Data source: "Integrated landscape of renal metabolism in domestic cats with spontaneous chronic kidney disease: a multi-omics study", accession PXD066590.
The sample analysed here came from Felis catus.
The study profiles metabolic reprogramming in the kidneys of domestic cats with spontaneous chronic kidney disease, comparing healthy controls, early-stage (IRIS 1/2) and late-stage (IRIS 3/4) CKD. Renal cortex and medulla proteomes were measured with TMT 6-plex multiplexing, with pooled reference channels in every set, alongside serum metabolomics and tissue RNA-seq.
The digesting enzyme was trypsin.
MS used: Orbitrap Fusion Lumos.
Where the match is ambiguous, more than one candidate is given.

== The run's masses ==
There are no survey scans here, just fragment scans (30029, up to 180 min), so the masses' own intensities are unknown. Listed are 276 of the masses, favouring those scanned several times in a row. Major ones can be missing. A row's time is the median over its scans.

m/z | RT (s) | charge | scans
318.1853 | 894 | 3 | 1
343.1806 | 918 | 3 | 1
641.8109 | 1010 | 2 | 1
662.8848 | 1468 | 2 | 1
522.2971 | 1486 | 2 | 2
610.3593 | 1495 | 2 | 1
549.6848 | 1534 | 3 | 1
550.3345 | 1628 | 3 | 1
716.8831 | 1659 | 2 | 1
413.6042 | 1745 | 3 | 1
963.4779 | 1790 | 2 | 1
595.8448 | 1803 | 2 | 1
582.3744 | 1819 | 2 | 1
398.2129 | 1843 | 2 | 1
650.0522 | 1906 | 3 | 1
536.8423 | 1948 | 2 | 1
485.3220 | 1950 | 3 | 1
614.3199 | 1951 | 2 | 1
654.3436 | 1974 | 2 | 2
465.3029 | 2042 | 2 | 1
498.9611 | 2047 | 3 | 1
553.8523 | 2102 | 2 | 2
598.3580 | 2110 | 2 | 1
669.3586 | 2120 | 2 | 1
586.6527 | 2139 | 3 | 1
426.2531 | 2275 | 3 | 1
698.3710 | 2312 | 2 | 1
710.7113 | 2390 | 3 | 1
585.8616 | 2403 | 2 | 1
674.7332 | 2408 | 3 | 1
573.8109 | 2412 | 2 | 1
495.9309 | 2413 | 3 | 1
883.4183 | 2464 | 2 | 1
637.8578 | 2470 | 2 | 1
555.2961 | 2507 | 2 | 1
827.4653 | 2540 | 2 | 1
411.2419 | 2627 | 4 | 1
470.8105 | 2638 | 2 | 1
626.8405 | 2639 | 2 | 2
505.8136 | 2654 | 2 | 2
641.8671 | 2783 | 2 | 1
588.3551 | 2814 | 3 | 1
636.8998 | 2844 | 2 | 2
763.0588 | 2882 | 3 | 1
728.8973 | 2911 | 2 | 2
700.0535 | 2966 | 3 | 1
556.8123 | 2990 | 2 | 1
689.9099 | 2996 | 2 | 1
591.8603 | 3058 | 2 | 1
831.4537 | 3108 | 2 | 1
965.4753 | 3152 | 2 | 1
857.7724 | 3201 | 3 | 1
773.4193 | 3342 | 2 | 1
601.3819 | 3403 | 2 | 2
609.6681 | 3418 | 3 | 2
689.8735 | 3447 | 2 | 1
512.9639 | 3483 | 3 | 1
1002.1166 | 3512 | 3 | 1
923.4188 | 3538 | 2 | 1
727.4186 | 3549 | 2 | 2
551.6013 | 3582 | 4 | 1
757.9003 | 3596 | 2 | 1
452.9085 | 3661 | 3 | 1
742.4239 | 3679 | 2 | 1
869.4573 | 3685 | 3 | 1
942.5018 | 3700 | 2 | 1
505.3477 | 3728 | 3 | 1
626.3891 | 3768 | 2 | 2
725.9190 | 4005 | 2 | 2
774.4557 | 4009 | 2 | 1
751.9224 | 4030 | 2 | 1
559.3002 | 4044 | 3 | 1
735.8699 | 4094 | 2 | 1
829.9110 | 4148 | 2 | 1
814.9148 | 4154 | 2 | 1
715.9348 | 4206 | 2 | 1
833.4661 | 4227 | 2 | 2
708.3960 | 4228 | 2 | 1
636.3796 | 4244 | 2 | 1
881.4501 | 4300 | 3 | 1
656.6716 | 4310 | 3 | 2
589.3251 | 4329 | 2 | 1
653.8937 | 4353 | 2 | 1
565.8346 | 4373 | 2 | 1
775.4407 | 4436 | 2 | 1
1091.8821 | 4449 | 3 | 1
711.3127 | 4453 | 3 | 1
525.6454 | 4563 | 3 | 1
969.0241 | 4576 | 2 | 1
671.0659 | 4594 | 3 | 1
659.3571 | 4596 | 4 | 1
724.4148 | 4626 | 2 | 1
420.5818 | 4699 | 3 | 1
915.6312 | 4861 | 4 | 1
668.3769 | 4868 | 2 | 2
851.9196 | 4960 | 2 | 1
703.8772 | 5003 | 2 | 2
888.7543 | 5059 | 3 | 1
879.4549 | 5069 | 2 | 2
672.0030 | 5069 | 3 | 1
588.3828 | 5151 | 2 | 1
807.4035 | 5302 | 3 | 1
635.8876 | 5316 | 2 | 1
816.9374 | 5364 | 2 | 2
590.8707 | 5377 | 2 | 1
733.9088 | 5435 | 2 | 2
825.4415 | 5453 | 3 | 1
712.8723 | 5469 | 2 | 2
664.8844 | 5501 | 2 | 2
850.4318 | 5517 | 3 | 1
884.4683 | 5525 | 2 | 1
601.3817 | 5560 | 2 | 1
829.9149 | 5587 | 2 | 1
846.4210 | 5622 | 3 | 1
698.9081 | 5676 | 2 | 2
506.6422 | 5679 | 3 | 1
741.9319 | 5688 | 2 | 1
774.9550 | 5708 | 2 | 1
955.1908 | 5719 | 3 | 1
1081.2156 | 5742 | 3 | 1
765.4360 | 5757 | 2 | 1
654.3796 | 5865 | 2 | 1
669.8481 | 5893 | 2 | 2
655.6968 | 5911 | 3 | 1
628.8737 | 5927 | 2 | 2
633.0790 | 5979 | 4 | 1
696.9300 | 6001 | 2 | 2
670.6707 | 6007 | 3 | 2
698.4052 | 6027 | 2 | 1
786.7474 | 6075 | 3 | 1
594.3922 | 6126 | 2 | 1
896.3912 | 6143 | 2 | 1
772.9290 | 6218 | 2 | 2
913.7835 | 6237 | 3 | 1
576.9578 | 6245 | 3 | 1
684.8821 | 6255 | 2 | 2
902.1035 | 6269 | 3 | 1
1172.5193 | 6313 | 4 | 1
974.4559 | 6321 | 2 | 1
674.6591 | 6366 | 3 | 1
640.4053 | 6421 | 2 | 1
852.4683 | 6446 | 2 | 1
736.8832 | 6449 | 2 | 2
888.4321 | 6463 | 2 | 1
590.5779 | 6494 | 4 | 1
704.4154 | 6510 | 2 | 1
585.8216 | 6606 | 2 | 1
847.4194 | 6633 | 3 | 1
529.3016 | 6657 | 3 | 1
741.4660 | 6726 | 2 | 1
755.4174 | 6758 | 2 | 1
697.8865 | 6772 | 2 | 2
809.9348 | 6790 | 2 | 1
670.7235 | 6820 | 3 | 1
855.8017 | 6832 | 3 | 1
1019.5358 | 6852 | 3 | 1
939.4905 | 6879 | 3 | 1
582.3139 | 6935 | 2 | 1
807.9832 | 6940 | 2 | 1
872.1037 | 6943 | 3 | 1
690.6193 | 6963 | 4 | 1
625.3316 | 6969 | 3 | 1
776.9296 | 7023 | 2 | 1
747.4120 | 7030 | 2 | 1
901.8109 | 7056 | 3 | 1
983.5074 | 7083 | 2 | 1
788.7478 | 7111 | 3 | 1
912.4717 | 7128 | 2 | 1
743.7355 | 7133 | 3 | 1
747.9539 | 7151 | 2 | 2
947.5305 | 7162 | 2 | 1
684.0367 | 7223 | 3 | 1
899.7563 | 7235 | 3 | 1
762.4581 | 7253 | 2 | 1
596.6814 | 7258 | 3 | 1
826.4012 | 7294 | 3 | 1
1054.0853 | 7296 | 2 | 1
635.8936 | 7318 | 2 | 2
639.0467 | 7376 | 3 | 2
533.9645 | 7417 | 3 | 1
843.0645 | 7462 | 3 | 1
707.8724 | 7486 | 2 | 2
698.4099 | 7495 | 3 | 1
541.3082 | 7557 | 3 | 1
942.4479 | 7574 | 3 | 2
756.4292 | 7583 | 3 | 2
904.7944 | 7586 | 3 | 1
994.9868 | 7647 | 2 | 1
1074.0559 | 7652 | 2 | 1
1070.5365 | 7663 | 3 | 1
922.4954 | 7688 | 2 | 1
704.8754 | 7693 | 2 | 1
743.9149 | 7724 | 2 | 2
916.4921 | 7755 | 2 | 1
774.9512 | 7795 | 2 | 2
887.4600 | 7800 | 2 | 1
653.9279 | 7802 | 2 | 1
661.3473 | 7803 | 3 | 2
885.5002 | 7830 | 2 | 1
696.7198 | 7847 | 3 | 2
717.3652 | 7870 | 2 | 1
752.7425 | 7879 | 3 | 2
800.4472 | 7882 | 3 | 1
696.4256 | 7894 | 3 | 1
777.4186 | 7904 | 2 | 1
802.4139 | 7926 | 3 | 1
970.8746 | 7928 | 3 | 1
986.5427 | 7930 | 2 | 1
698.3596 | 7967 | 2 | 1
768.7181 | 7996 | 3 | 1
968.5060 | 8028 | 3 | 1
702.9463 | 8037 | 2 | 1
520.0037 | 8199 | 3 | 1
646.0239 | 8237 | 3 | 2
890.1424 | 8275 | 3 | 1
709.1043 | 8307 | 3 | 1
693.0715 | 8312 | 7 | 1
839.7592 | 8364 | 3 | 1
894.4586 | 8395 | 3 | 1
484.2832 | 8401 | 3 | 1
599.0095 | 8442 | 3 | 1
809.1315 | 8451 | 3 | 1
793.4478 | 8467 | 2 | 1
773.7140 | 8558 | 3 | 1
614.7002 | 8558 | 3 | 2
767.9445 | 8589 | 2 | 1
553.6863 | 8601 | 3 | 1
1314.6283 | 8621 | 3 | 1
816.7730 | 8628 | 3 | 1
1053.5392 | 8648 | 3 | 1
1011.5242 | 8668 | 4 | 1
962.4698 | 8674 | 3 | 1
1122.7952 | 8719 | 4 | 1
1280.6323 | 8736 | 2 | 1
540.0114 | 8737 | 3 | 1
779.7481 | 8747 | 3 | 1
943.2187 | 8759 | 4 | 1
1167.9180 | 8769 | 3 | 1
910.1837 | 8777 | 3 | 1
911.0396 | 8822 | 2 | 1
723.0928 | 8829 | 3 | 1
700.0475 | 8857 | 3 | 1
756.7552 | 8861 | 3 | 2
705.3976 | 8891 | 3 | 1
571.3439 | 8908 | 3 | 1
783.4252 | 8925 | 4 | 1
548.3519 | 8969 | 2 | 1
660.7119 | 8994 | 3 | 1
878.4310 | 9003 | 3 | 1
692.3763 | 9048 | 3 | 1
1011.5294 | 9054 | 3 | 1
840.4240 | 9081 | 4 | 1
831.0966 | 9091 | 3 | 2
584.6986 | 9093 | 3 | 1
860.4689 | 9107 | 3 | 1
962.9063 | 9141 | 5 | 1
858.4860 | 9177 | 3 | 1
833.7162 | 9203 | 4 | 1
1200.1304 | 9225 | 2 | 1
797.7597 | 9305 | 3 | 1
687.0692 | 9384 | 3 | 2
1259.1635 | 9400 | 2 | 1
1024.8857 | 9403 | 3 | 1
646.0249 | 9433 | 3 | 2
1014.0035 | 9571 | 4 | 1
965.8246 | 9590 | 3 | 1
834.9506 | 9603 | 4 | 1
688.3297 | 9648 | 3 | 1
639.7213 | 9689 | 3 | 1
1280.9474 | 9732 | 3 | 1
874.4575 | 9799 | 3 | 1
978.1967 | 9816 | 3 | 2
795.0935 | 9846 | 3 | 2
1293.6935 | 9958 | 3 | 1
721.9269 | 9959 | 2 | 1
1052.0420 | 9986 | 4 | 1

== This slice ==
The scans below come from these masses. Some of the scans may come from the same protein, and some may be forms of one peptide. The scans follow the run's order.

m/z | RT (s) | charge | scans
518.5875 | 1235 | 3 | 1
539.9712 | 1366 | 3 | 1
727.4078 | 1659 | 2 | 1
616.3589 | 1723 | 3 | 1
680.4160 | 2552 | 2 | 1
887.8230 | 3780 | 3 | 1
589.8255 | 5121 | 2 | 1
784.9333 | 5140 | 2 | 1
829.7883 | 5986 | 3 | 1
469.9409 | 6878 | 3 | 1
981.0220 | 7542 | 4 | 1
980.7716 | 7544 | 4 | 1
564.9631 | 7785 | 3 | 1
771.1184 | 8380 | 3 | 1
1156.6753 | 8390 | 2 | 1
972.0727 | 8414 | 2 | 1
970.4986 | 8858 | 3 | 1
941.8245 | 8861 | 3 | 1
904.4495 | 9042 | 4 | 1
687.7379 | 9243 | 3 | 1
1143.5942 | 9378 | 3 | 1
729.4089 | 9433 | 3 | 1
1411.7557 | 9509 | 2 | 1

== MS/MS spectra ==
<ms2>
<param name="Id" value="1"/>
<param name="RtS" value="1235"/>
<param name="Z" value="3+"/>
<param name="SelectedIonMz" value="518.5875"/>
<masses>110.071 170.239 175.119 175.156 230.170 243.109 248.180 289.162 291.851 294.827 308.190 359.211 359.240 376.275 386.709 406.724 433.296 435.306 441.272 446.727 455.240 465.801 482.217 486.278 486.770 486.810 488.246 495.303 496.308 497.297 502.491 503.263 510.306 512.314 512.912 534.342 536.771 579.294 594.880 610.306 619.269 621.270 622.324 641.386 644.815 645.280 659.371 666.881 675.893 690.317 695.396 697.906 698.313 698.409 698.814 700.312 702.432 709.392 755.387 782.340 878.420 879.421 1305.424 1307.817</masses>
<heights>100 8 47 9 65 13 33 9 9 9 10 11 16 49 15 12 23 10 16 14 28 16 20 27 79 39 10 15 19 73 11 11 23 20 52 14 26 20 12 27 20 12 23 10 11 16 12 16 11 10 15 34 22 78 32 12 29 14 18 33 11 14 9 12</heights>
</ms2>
Putative peptide: (+229.16)-QREEHYFC(+57.02)R
Probability correct: 0.98
Fragment ions:
y1 175.119
y3 482.217
y4 645.280
y5 782.340
b4^2 386.709
b5^2 455.240
b6^2 536.771
b7^2 610.306
b8^2 690.317
b2-NH3 497.297
b4-NH3 755.387
b5-NH3^2 446.727
precursor-NH3^3 512.912
imm. H 110.071
intact tag 230.170

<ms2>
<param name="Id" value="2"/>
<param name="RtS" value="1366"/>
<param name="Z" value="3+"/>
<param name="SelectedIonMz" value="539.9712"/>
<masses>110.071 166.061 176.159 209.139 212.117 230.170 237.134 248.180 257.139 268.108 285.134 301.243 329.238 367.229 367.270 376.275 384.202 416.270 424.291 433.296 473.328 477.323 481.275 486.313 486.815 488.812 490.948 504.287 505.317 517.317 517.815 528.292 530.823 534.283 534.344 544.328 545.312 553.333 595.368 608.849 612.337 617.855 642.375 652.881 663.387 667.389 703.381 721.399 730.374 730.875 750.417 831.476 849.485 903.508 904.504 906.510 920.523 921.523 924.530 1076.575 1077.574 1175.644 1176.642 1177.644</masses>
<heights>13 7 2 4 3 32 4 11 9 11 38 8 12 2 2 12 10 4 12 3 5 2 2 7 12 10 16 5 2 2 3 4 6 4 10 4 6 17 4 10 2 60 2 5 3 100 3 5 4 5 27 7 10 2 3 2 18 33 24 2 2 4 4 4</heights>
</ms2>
Putative peptide: FHVEEEGK(+229.16)GK(+229.16)
Probability correct: 0.99
Fragment ions:
y1 376.275
y2 433.296
y4^2 424.291
y5^2 488.812
y6^2 553.333
y7^2 617.855
y8^2 667.389
y9^3 490.948
b2 285.134
b3 384.202
y2-NH3 416.270
y6-H2O^2 544.328
y7-H2O^2 608.849
a2 257.139
int. HV-CO 209.139
int. HV 237.134
imm. H 110.071
intact tag 230.170

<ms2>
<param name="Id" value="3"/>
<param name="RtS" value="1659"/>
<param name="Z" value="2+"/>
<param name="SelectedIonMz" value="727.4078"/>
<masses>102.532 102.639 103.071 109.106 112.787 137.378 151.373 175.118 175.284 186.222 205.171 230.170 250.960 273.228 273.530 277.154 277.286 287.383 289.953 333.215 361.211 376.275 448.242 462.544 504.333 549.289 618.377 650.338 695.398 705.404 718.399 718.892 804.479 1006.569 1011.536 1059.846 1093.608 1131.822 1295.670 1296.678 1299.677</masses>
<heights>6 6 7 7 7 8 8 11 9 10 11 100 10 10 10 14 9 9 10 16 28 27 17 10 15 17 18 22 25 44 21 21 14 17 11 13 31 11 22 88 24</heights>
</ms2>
Putative peptide: (+229.16)-MSTTVSNQK(+229.16)
Probability correct: 0.99
Fragment ions:
y1 376.275
y2 504.333
y3 618.377
y4 705.404
y5 804.479
y7 1006.569
y8 1093.608
b1 361.211
b2 448.242
b3 549.289
b4 650.338
a1 333.215
precursor-H2O^2 718.399
precursor-NH3^2 718.892
intact tag 230.170

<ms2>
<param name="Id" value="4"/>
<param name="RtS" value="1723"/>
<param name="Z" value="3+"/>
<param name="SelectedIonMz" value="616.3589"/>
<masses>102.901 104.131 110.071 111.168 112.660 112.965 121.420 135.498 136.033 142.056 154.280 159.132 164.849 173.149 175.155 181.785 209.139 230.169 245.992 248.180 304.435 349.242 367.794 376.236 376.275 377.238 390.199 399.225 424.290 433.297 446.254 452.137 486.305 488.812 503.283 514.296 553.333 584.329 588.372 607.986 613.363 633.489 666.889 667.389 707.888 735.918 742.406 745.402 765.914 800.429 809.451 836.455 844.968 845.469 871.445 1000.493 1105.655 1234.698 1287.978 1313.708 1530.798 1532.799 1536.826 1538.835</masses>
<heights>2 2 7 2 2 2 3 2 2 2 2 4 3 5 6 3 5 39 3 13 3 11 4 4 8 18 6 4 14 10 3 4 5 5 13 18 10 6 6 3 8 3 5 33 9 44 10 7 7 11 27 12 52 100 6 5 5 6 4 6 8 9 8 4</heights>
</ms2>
Relative to scan 2, the neutral mass is about 229.16 Da heavier. The peaks in common include that scan's y1, y2, y4^2, y5^2, y6^2 and y8^2. Moved by the same mass: that scan's b2 to 514.296, b3 to 613.363.
Putative peptide: (+229.16)-FHVEEEGK(+229.16)GK(+229.16)
Probability correct: 0.99
Fragment ions:
y1 376.275
y2 433.297
y4^2 424.290
y5^2 488.812
y6 1105.655
y6^2 553.333
y7 1234.698
y8^2 667.389
y9^2 735.918
b1 377.238
b2 514.296
b3 613.363
b4 742.406
b5 871.445
b6 1000.493
b8^2 707.888
a1 349.242
a2 486.305
imm. H 110.071
intact tag 230.169

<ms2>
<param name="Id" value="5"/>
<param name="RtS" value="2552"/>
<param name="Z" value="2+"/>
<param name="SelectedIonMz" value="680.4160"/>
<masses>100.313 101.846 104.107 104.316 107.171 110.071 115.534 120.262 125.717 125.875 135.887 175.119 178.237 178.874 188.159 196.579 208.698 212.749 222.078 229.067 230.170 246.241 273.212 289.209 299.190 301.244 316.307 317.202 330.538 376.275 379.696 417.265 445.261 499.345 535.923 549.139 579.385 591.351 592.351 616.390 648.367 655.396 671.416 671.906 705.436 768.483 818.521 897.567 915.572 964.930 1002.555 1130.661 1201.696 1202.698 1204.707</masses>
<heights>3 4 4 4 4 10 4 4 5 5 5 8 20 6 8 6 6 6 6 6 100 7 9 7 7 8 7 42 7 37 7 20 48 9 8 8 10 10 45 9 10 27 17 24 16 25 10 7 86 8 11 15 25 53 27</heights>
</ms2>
Putative peptide: (+229.16)-SQPLISEK(+229.16)
Probability correct: 0.99
Fragment ions:
y1 376.275
y3 592.351
y4 705.436
y5 818.521
y6 915.572
b1 317.202
b2 445.261
b4 655.396
b5 768.483
y6-H2O 897.567
a1 289.209
a2 417.265
precursor-H2O^2 671.416
precursor-NH3^2 671.906
intact tag 230.170

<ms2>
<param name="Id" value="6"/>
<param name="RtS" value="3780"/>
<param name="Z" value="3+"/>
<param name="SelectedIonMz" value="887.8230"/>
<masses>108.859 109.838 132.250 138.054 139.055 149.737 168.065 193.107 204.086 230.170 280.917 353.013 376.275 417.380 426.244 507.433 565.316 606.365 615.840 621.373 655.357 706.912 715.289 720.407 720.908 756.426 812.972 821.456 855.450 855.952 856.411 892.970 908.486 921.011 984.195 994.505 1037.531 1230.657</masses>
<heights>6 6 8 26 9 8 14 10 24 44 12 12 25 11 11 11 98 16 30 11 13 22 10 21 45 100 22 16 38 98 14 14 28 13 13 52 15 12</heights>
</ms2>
Putative peptide: (+229.16)-ENK(+229.16)PSDTPLALESTNTEK(+229.16)
Probability correct: 0.99
Fragment ions:
y1 376.275
y3 606.365
y4 720.407
y5 821.456
y6 908.486
y7 1037.531
b6^2 565.316
b7^2 615.840
b9^2 720.908
b10^2 756.426
b11^2 812.972
b13^2 921.011
b8-H2O^2 655.357
intact tag 230.170

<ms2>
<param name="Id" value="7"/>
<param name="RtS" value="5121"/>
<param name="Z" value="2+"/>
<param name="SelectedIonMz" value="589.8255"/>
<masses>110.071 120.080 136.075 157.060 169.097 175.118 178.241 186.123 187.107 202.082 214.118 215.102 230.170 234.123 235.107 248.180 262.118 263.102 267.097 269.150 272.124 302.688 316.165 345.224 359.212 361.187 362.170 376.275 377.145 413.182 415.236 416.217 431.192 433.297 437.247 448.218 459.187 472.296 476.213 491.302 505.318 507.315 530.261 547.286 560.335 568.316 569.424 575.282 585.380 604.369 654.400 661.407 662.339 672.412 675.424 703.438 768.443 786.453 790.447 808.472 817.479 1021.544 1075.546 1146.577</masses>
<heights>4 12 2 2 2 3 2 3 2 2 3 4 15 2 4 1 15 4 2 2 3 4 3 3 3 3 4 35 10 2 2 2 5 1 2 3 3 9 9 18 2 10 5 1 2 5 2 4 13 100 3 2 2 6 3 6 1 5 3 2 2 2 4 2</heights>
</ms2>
Putative peptide: VDFNVPMK(+229.16)
Probability correct: 0.99
Fragment ions:
y1 376.275
y2 507.315
y3 604.369
y4 703.438
y5 817.479
b2 215.102
b3 362.170
b4 476.213
b5 575.282
b4-NH3 459.187
a2 187.107
a4 448.218
a5 547.286
int. NV-CO 186.123
int. NV 214.118
int. FN-CO 234.123
int. DF-CO 235.107
int. FN 262.118
int. DF 263.102
int. FNV 361.187
int. DFN 377.145
imm. F 120.080
intact tag 230.170

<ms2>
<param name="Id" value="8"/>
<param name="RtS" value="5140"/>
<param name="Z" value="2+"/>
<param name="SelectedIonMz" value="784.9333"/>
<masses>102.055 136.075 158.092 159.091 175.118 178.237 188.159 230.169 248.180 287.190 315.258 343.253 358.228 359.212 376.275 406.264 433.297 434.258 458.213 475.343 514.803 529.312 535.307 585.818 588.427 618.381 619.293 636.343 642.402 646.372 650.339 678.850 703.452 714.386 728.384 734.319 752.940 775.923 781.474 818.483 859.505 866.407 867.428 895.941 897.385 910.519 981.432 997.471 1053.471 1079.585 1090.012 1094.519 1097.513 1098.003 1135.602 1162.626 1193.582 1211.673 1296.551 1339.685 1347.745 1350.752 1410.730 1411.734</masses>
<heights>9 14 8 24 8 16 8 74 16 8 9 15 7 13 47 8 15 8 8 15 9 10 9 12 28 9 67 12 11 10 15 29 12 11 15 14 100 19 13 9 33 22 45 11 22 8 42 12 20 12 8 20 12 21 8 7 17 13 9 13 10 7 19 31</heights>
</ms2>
Putative peptide: (+229.16)-GFTSEDDLVK(+229.16)
Probability correct: 0.99
Fragment ions:
y1 376.275
y2 475.343
y3 588.427
y4 703.452
y5 818.483
y8 1135.602
b1 287.190
b2 434.258
b3 535.307
b6 866.407
b7 981.432
b8 1094.519
b9 1193.582
a2 406.264
precursor-H2O^2 775.923
imm. E 102.055
intact tag 230.169

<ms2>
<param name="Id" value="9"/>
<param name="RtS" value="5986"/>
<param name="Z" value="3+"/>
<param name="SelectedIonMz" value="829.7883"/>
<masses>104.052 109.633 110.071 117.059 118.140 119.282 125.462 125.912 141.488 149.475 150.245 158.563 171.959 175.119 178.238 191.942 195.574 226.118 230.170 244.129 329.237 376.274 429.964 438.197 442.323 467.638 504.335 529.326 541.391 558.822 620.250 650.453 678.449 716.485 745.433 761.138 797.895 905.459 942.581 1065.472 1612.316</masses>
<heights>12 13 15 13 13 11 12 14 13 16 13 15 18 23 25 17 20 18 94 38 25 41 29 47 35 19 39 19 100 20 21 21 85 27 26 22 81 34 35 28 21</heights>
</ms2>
Putative peptide: (+229.16)-VLVHPPQDGEDEPELVQK(+229.16)
Probability correct: 0.90
Fragment ions:
y1 376.274
y2 504.335
y4 716.485
y6 942.581
y14^2 905.459
b1 329.237
b2 442.323
b3 541.391
b4 678.449
a4 650.453
int. PPQD 438.197
imm. H 110.071
intact tag 230.170

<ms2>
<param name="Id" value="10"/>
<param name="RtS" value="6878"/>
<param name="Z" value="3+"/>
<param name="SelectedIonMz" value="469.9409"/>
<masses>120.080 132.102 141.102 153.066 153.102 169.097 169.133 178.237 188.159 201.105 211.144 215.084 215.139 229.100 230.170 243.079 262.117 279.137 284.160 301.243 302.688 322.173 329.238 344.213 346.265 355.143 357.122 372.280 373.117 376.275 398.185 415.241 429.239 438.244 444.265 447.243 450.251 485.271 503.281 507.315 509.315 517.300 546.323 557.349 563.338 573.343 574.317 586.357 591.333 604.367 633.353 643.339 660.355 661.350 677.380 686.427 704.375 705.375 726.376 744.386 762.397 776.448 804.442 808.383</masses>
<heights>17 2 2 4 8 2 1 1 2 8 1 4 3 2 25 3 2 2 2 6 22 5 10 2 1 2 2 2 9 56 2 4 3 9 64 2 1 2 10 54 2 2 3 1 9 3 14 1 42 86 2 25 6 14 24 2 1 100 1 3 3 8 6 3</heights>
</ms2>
Against scan 7, the neutral mass is about 229.16 Da heavier. The peaks in common include that scan's y1, y2 and y3. Shifted by that mass: scan 7's b2 to 444.265, b3 to 591.333, b4 to 705.375, b5 to 804.442.
Putative peptide: (+229.16)-VDFNVPMK(+229.16)
Probability correct: 0.99
Fragment ions:
y1 376.275
y2 507.315
y3 604.367
y3^2 302.688
b1 329.238
b2 444.265
b3 591.333
b4 705.375
b5 804.442
y3-H2O 586.357
a1 301.243
a3 563.338
a4 677.380
a5 776.448
int. PM-CO 201.105
int. PM 229.100
int. FN 262.117
imm. F 120.080
intact tag 230.170

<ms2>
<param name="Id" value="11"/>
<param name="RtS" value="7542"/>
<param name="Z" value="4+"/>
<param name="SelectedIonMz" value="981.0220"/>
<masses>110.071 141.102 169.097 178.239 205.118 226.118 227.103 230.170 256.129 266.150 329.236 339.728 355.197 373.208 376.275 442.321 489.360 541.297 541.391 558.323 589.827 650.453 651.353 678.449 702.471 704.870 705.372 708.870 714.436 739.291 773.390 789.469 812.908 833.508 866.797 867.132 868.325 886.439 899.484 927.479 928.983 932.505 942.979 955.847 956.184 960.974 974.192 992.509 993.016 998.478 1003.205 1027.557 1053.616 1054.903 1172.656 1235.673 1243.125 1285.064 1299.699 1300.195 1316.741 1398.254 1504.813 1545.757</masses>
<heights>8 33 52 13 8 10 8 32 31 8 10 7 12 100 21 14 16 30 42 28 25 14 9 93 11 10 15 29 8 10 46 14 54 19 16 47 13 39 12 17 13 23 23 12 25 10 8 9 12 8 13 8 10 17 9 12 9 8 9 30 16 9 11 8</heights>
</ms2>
Putative peptide: (+229.16)-VLVHPPQDGEDEPELVQK(+229.16)EPVAAAATAEPAPASV with an M+1 precursor
Probability correct: 0.80
Runners-up: (+229.16)-VLVHPPQDGEDEPELVQ(+0.98)K(+229.16)EPVAAAATAEPAPASV, 0.10
Fragment ions for the first candidate:
y2 205.118
y4 373.208
y6 541.297
b1 329.236
b2 442.321
b3 541.391
b4 678.449
b4^2 339.728
b8^2 558.323
b9 1172.656
b10^2 651.353
b11^2 708.870
b12^2 773.390
b14^2 886.439
b15^2 942.979
b16^2 992.509
b19^2 1299.699
b19^3 866.797
b22^3 955.847
b24^3 1003.205
y4-H2O 355.197
b13-H2O^2 812.908
a4 650.453
int. PA-CO 141.102
int. PA 169.097
int. PQ 226.118
int. EP 227.103
int. PAS 256.129
int. PAP 266.150
int. VQK(+229.16)E 714.436
imm. H 110.071
intact tag 230.170
b19^3 isotope 867.132
b22^3 isotope 956.184
b16^2 isotope 993.016
b19^2 isotope 1300.195

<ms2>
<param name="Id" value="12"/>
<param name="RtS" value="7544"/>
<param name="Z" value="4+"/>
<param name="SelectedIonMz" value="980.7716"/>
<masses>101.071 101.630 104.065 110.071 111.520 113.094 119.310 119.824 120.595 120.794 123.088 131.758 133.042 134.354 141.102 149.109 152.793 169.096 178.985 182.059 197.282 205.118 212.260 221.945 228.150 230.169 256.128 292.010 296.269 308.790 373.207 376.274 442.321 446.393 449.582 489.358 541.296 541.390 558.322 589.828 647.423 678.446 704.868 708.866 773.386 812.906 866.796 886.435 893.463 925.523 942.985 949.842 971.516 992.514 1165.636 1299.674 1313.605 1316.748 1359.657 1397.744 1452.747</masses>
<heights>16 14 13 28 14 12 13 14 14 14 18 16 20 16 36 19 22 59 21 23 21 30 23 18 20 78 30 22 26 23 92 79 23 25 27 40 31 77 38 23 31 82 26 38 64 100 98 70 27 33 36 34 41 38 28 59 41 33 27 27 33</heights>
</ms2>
Relative to scan 9, this peptide measures about 1432.71 Da heavier. Shared peaks include scan 9's b2, b3 and b4.
Putative peptide: (+229.16)-VLVHPPQDGEDEPELVQK(+229.16)EPVAAAATAEPAPASV
Probability correct: 0.90
Fragment ions:
y2 205.118
y4 373.207
y6 541.296
b2 442.321
b3 541.390
b4 678.446
b8^2 558.322
b11^2 708.866
b12^2 773.386
b14^2 886.435
b15^2 942.985
b16^2 992.514
b19^3 866.796
b21^2 1397.744
b13-H2O^2 812.906
int. PA-CO 141.102
int. PA 169.096
int. PAS 256.128
imm. Q 101.071
imm. H 110.071
intact tag 230.169

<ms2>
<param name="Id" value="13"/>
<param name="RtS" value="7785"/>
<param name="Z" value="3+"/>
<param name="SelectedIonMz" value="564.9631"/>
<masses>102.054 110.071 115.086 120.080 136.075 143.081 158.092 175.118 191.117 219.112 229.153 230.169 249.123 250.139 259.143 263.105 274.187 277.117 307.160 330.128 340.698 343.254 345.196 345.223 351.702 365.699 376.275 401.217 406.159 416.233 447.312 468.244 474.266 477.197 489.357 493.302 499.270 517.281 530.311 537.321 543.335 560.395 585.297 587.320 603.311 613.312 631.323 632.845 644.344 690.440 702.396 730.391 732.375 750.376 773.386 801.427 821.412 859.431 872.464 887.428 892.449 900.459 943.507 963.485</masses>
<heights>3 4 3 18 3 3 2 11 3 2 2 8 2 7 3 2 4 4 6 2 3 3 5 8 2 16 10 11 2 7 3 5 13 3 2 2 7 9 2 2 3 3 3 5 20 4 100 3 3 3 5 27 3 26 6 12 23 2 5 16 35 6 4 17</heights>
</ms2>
Putative peptide: (+229.16)-DATNVAAAFEEAVR
Probability correct: 0.99
Fragment ions:
y1 175.118
y2 274.187
y3 345.223
y4 474.266
y5 603.311
y6 750.376
y7 821.412
y8 892.449
y9 963.485
b1 345.196
b2 416.233
b3 517.281
b4 631.323
b5 730.391
b6 801.427
b7 872.464
b8 943.507
y1-NH3 158.092
y5-H2O 585.297
b3-H2O 499.270
b4-H2O 613.312
a5 702.396
int. AA-CO 115.086
int. AA 143.081
int. AF-CO 191.117
int. AF 219.112
int. FE-CO 249.123
int. FE 277.117
int. EEA 330.128
int. FEE 406.159
int. AFEE 477.197
imm. E 102.054
imm. F 120.080
intact tag 230.169

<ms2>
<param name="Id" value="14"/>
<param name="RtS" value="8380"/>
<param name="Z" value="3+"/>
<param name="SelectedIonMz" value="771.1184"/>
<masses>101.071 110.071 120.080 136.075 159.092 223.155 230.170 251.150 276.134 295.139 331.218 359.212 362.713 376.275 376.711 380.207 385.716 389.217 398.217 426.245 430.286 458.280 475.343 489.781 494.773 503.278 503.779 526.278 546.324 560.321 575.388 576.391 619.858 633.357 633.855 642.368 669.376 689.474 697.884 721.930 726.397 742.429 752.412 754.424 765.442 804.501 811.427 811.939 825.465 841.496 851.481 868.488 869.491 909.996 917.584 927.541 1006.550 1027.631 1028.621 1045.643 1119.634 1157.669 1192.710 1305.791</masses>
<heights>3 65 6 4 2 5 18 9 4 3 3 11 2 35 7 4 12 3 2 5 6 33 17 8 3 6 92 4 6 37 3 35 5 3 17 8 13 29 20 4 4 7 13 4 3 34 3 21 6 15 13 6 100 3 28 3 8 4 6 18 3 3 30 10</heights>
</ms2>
Putative peptide: (+229.16)-EVPNTVHLFQLDITVK(+229.16)
Probability correct: 0.99
Fragment ions:
y1 376.275
y2 475.343
y3 576.391
y4 689.474
y5 804.501
y6 917.584
y7 1045.643
y8 1192.710
y9 1305.791
y10^2 721.930
y14^2 927.541
b1 359.212
b2 458.280
b4 669.376
b6 869.491
b7 1006.550
b7^2 503.779
b8 1119.634
b8^2 560.321
b9^2 633.855
b10^2 697.884
b11^2 754.424
b12^2 811.939
b13^2 868.488
y7-H2O 1027.631
y7-NH3 1028.621
b5-H2O 752.412
b6-H2O 851.481
b7-H2O^2 494.773
b14-H2O^2 909.996
a1 331.218
a2 430.286
a6 841.496
precursor-NH3^3 765.442
int. HL-CO 223.155
int. HL 251.150
int. FQ 276.134
int. LFQ 389.217
int. HLF 398.217
int. HLFQ 526.278
imm. Q 101.071
imm. H 110.071
imm. F 120.080
intact tag 230.170

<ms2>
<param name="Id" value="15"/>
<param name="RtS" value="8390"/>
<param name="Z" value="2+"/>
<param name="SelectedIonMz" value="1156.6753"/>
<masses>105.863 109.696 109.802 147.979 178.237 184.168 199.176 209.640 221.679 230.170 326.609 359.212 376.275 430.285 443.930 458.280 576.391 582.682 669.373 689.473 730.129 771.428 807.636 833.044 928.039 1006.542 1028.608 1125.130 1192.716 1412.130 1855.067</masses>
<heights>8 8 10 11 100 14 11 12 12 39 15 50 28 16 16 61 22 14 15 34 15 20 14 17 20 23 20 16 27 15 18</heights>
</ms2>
Putative peptide: (+229.16)-EVPNTVHLFQLDITVK(+229.16) with an M+1 precursor
Probability correct: 0.99
Fragment ions:
y1 376.275
y3 576.391
y4 689.473
y8 1192.716
b1 359.212
b2 458.280
b4 669.373
b7 1006.542
y7-NH3 1028.608
a2 430.285
intact tag 230.170

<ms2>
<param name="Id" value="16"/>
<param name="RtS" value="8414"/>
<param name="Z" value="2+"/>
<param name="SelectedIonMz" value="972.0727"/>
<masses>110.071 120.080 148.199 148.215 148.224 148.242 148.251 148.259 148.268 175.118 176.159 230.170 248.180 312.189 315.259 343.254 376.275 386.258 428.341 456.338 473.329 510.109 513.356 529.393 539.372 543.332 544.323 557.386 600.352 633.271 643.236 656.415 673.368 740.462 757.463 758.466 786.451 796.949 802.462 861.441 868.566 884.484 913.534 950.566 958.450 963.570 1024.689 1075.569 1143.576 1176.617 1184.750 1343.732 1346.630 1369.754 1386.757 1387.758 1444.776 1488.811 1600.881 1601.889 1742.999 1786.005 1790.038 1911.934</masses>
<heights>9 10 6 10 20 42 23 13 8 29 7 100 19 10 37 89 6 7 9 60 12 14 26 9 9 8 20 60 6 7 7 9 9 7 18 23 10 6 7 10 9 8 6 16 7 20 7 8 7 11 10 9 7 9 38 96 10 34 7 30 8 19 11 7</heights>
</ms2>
Putative peptide: (+229.16)-LLTPITTLTSEQIQR
Probability correct: 0.99
Fragment ions:
y1 175.118
y4 544.323
y5 673.368
y7 861.441
y9 1075.569
y10 1176.617
y12 1386.757
y14 1600.881
b1 343.254
b2 456.338
b3 557.386
b6 868.566
b3-H2O 539.372
a1 315.259
a2 428.341
a3 529.393
precursor-NH3^2 963.570
int. LTP 312.189
intact tag 230.170

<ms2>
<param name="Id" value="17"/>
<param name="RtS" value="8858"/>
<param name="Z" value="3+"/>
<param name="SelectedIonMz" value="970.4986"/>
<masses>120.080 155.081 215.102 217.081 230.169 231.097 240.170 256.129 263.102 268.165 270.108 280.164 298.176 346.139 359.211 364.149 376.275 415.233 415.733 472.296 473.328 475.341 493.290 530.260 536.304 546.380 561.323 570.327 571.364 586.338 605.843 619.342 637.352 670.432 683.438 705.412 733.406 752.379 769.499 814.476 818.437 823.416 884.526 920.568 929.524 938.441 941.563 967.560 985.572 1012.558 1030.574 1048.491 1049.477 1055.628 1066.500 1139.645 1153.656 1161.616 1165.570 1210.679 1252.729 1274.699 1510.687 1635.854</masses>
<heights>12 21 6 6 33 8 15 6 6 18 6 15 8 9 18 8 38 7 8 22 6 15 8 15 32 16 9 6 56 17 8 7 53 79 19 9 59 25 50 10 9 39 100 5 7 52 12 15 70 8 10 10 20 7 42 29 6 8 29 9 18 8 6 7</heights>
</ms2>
Putative peptide: (+229.16)-EIVVVDTPGIFDTEVQDADTC(+57.02)K(+229.16)
Probability correct: 0.99
Fragment ions:
y1 376.275
y2 536.304
y3 637.352
y4 752.379
y5 823.416
y6 938.441
y7 1066.500
y8 1165.570
y11 1510.687
b1 359.211
b2 472.296
b3 571.364
b4 670.432
b5 769.499
b6 884.526
b7 985.572
b9 1139.645
b10 1252.729
y3-H2O 619.342
y7-H2O 1048.491
y7-NH3 1049.477
b7-H2O 967.560
int. PG 155.081
int. VD 215.102
int. DT 217.081
int. TE 231.097
int. TPG 256.129
int. FD 263.102
int. PGI 268.165
int. FDT-H2O 346.139
int. FDT 364.149
int. PGIF 415.233
int. PGIFD 530.260
imm. F 120.080
intact tag 230.169

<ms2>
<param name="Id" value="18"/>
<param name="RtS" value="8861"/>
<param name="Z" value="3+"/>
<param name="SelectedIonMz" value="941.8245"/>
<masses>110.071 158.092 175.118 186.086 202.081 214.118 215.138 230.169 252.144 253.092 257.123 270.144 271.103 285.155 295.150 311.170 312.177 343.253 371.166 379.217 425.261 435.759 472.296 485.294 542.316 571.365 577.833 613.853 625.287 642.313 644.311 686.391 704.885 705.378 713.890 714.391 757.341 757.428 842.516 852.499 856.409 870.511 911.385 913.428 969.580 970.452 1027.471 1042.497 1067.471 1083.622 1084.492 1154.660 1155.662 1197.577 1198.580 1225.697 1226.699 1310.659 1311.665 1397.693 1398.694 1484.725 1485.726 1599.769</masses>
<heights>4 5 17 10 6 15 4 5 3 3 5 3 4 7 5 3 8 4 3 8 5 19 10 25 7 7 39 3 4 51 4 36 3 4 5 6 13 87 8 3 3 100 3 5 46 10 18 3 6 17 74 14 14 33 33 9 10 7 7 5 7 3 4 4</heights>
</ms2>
Putative peptide: (+229.16)-LEVDAIVNAANSSLLGGGGVDGC(+57.02)IHR
Probability correct: 0.99
Fragment ions:
y1 175.118
y2 312.177
y3 425.261
y5 642.313
y6 757.341
y7 856.409
y8 913.428
y9 970.452
y10 1027.471
y11 1084.492
y12 1197.577
y13 1310.659
y14 1397.693
y15 1484.725
b1 343.253
b2 472.296
b3 571.365
b4 686.391
b5 757.428
b6 870.511
b7 969.580
b8 1083.622
b9 1154.660
b10 1225.697
y1-NH3 158.092
y2-NH3 295.150
y5-NH3 625.287
y11-NH3 1067.471
b6-H2O 852.499
a6 842.516
int. NA 186.086
int. NS 202.081
int. VN 214.118
int. NAA 257.123
int. VNA 285.155
int. NAAN 371.166
imm. H 110.071
intact tag 230.169
b9 isotope 1155.662
y12 isotope 1198.580
b10 isotope 1226.699
y13 isotope 1311.665
y14 isotope 1398.694
y15 isotope 1485.726

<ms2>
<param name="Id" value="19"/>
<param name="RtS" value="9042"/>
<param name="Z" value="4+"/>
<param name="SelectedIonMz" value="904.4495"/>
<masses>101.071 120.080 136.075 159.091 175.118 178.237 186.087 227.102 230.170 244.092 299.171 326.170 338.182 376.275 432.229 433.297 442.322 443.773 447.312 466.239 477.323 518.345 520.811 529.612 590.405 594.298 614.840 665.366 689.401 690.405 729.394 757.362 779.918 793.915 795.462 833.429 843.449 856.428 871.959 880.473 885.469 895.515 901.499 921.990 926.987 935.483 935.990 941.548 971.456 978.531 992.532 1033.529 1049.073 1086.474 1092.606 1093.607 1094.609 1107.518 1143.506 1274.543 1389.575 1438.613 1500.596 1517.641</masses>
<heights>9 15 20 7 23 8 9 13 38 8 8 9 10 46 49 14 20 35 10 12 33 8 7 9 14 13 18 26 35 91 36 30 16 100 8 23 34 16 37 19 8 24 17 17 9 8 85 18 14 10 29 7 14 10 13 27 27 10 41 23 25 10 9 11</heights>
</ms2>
Putative peptide: (+229.16)-SDPK(+229.16)PGGMTQEVGQLLQDMGDDVYQQYR with an M+1 precursor
Probability correct: 0.99
Fragment ions:
y1 175.118
y2 338.182
y3 466.239
y4 594.298
y5 757.362
y6 856.428
y7 971.456
y8 1086.474
y9 1143.506
y10 1274.543
y11 1389.575
y12 1517.641
b2 432.229
b4^2 443.773
b6^2 520.811
b8^2 614.840
b9^2 665.366
b10^2 729.394
b11^2 793.915
b12^2 843.449
b13^2 871.959
b14^2 935.990
b15^2 992.532
b16^2 1049.073
y12-NH3 1500.596
b14-H2O^2 926.987
int. GQ 186.087
int. QD 244.092
int. GQL 299.171
imm. Q 101.071
imm. Y 136.075
intact tag 230.170

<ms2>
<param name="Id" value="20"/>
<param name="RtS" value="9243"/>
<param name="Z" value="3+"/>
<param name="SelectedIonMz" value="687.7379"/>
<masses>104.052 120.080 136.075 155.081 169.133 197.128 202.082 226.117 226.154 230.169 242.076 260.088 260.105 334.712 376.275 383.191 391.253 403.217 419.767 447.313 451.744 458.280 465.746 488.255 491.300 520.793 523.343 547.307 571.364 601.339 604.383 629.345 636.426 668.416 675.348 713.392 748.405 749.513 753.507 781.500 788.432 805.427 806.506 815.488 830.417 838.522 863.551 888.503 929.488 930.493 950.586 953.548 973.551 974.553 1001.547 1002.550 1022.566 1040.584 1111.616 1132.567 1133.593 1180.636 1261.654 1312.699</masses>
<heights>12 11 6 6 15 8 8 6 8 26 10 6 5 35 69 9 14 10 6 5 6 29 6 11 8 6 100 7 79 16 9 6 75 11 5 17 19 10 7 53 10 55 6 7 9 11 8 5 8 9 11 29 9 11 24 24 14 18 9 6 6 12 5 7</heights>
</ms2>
Putative peptide: (+229.16)-LDLPIGDSASNLLFK(+229.16)
Probability correct: 0.99
Fragment ions:
y1 376.275
y2 523.343
y3 636.426
y4 749.513
y5 863.551
y6 950.586
b2 458.280
b3 571.364
b4 668.416
b5 781.500
b6 838.522
b7 953.548
b8 1040.584
b9 1111.616
b11 1312.699
b8-H2O 1022.566
b10-H2O 1180.636
a5 753.507
int. SN 202.082
int. GDS-H2O 242.076
int. GDS 260.088
int. PIGD 383.191
imm. F 120.080
intact tag 230.169

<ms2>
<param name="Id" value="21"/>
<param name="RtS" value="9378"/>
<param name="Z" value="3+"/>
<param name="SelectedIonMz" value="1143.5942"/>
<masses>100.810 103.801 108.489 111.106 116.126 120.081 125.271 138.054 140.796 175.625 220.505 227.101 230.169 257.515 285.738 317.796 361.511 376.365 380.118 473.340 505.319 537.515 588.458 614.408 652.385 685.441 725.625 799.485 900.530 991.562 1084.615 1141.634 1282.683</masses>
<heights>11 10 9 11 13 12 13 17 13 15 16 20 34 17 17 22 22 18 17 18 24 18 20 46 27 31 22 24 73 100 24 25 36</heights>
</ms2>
Putative peptide: (+229.16)-VSVVANTPSGPVEAFDFAEYQPELFEK(+229.16)
Probability correct: 0.90
Fragment ions:
y2 505.319
y3 652.385
y6 991.562
y8 1282.683
b4 614.408
b5 685.441
b6 799.485
b7 900.530
b9 1084.615
b10 1141.634
int. PE 227.101
imm. F 120.081
intact tag 230.169

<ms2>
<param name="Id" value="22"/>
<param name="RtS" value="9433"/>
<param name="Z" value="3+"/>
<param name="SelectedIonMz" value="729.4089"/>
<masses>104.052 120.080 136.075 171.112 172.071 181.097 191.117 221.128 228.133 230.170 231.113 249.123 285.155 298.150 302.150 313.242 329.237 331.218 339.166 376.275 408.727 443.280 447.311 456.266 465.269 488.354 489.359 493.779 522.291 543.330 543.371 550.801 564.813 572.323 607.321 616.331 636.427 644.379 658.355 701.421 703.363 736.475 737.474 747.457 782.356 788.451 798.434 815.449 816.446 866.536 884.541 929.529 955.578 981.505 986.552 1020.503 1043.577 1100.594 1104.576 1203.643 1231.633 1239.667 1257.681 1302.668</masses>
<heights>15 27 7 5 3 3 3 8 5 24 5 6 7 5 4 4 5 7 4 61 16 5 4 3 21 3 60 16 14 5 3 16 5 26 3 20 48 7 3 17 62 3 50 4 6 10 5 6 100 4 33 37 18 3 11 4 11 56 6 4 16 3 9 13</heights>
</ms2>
Putative peptide: (+229.16)-VNEMIIGGGMAFTFLK(+229.16)
Probability correct: 0.99
Fragment ions:
y1 376.275
y2 489.359
y3 636.427
y4 737.474
y5 884.541
y6 955.578
y10 1257.681
b1 329.237
b2 443.280
b3 572.323
b4 703.363
b5 816.446
b6 929.529
b7 986.552
b8 1043.577
b9 1100.594
b10 1231.633
b11 1302.668
y5-H2O 866.536
y10-H2O 1239.667
b5-H2O 798.434
a5 788.451
a10 1203.643
int. IG 171.112
int. GGG 172.071
int. FT-CO 221.128
int. IGG 228.133
int. FT-H2O 231.113
int. FT 249.123
int. IGGG 285.155
imm. M 104.052
imm. F 120.080
intact tag 230.170

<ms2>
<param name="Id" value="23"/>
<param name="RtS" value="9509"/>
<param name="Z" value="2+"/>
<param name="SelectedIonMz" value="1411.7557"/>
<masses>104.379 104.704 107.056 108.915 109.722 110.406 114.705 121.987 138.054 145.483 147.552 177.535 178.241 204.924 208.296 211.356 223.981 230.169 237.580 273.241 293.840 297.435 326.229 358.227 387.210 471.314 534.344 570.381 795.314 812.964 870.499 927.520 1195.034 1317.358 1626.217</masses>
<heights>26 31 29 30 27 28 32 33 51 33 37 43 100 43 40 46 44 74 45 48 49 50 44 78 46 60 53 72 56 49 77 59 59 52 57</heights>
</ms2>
Putative peptide: (+229.16)-QIVWNGPVGVFEWEAFAQGTK(+229.16) with an M+1 precursor
Probability correct: 0.80
Runners-up: something unlisted, 0.20
Fragment ions:
y3 534.344
b1 358.227
b2 471.314
b3 570.381
b5 870.499
b6 927.520
intact tag 230.169

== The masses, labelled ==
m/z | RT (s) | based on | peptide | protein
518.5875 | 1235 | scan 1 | (+229.16)-QREEHYFC(+57.02)R | MACROD1
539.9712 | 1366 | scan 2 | FHVEEEGK(+229.16)GK(+229.16) | PGK1
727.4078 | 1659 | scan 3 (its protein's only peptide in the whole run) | (+229.16)-MSTTVSNQK(+229.16) | MT-ND5 (rests on one peptide)
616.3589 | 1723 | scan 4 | (+229.16)-FHVEEEGK(+229.16)GK(+229.16) | PGK1
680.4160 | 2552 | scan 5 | (+229.16)-SQPLISEK(+229.16) | FAM21/CAPZIP domain-containing protein (A0ABI7WTT3)
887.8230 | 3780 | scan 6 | (+229.16)-ENK(+229.16)PSDTPLALESTNTEK(+229.16) | HUWE1
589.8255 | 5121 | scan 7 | VDFNVPMK(+229.16) | PGK1
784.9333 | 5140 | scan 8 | (+229.16)-GFTSEDDLVK(+229.16) | AP3B1
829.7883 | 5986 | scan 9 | (+229.16)-VLVHPPQDGEDEPELVQK(+229.16) | CLPP
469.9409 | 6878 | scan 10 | (+229.16)-VDFNVPMK(+229.16) | PGK1
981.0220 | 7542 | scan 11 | (+229.16)-VLVHPPQDGEDEPELVQK(+229.16)EPVAAAATAEPAPASV with an M+1 precursor (uncertain) | CLPP
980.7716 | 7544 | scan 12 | (+229.16)-VLVHPPQDGEDEPELVQK(+229.16)EPVAAAATAEPAPASV | CLPP
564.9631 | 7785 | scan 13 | (+229.16)-DATNVAAAFEEAVR | RAB9A
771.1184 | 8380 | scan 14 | (+229.16)-EVPNTVHLFQLDITVK(+229.16) | NDUFA6
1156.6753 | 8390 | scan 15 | (+229.16)-EVPNTVHLFQLDITVK(+229.16) with an M+1 precursor | NDUFA6
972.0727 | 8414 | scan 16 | (+229.16)-LLTPITTLTSEQIQR | COL6A3
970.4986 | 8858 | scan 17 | (+229.16)-EIVVVDTPGIFDTEVQDADTC(+57.02)K(+229.16) | AIG1-type G domain-containing protein (A0ABI8AAE0)
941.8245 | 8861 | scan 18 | (+229.16)-LEVDAIVNAANSSLLGGGGVDGC(+57.02)IHR | MACROD1
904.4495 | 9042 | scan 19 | (+229.16)-SDPK(+229.16)PGGMTQEVGQLLQDMGDDVYQQYR with an M+1 precursor | HUWE1
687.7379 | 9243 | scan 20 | (+229.16)-LDLPIGDSASNLLFK(+229.16) | CTPS2
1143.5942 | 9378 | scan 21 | (+229.16)-VSVVANTPSGPVEAFDFAEYQPELFEK(+229.16) | COL6A3
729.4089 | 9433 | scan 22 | (+229.16)-VNEMIIGGGMAFTFLK(+229.16) | PGK1
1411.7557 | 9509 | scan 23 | (+229.16)-QIVWNGPVGVFEWEAFAQGTK(+229.16) with an M+1 precursor (uncertain) | PGK1, if the peptide is right

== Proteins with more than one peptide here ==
- Scans 1 and 18: 2 peptides of Macro domain-containing protein (MACROD1, A0ABI8AKX7). These scans cover residues 111-119 and 166-191 of its 338 residues.
- Scans 2, 4, 7, 10 and 22: 3 peptides of Phosphoglycerate kinase (PGK1, A0ABI7VS79). These scans cover residues 23-30, 124-133 and 231-246 of its 417 residues. Scan 23 may belong here too.
- Scans 6 and 19: 2 peptides of HECT-type E3 ubiquitin transferase (HUWE1, A0ABI7WBH8). These scans cover residues 1761-1778 and 2010-2037 of its 4419 residues.
- Scans 9, 11 and 12: 2 peptides of ATP-dependent Clp protease proteolytic subunit (CLPP, A0ABI8ASE6). These scans cover residues 240-273 of its 273 residues.
- Scans 16 and 21: 2 peptides of Collagen type VI alpha 3 chain (COL6A3, A0ABI7X184). These scans cover residues 1198-1212 and 1681-1707 of its 2972 residues.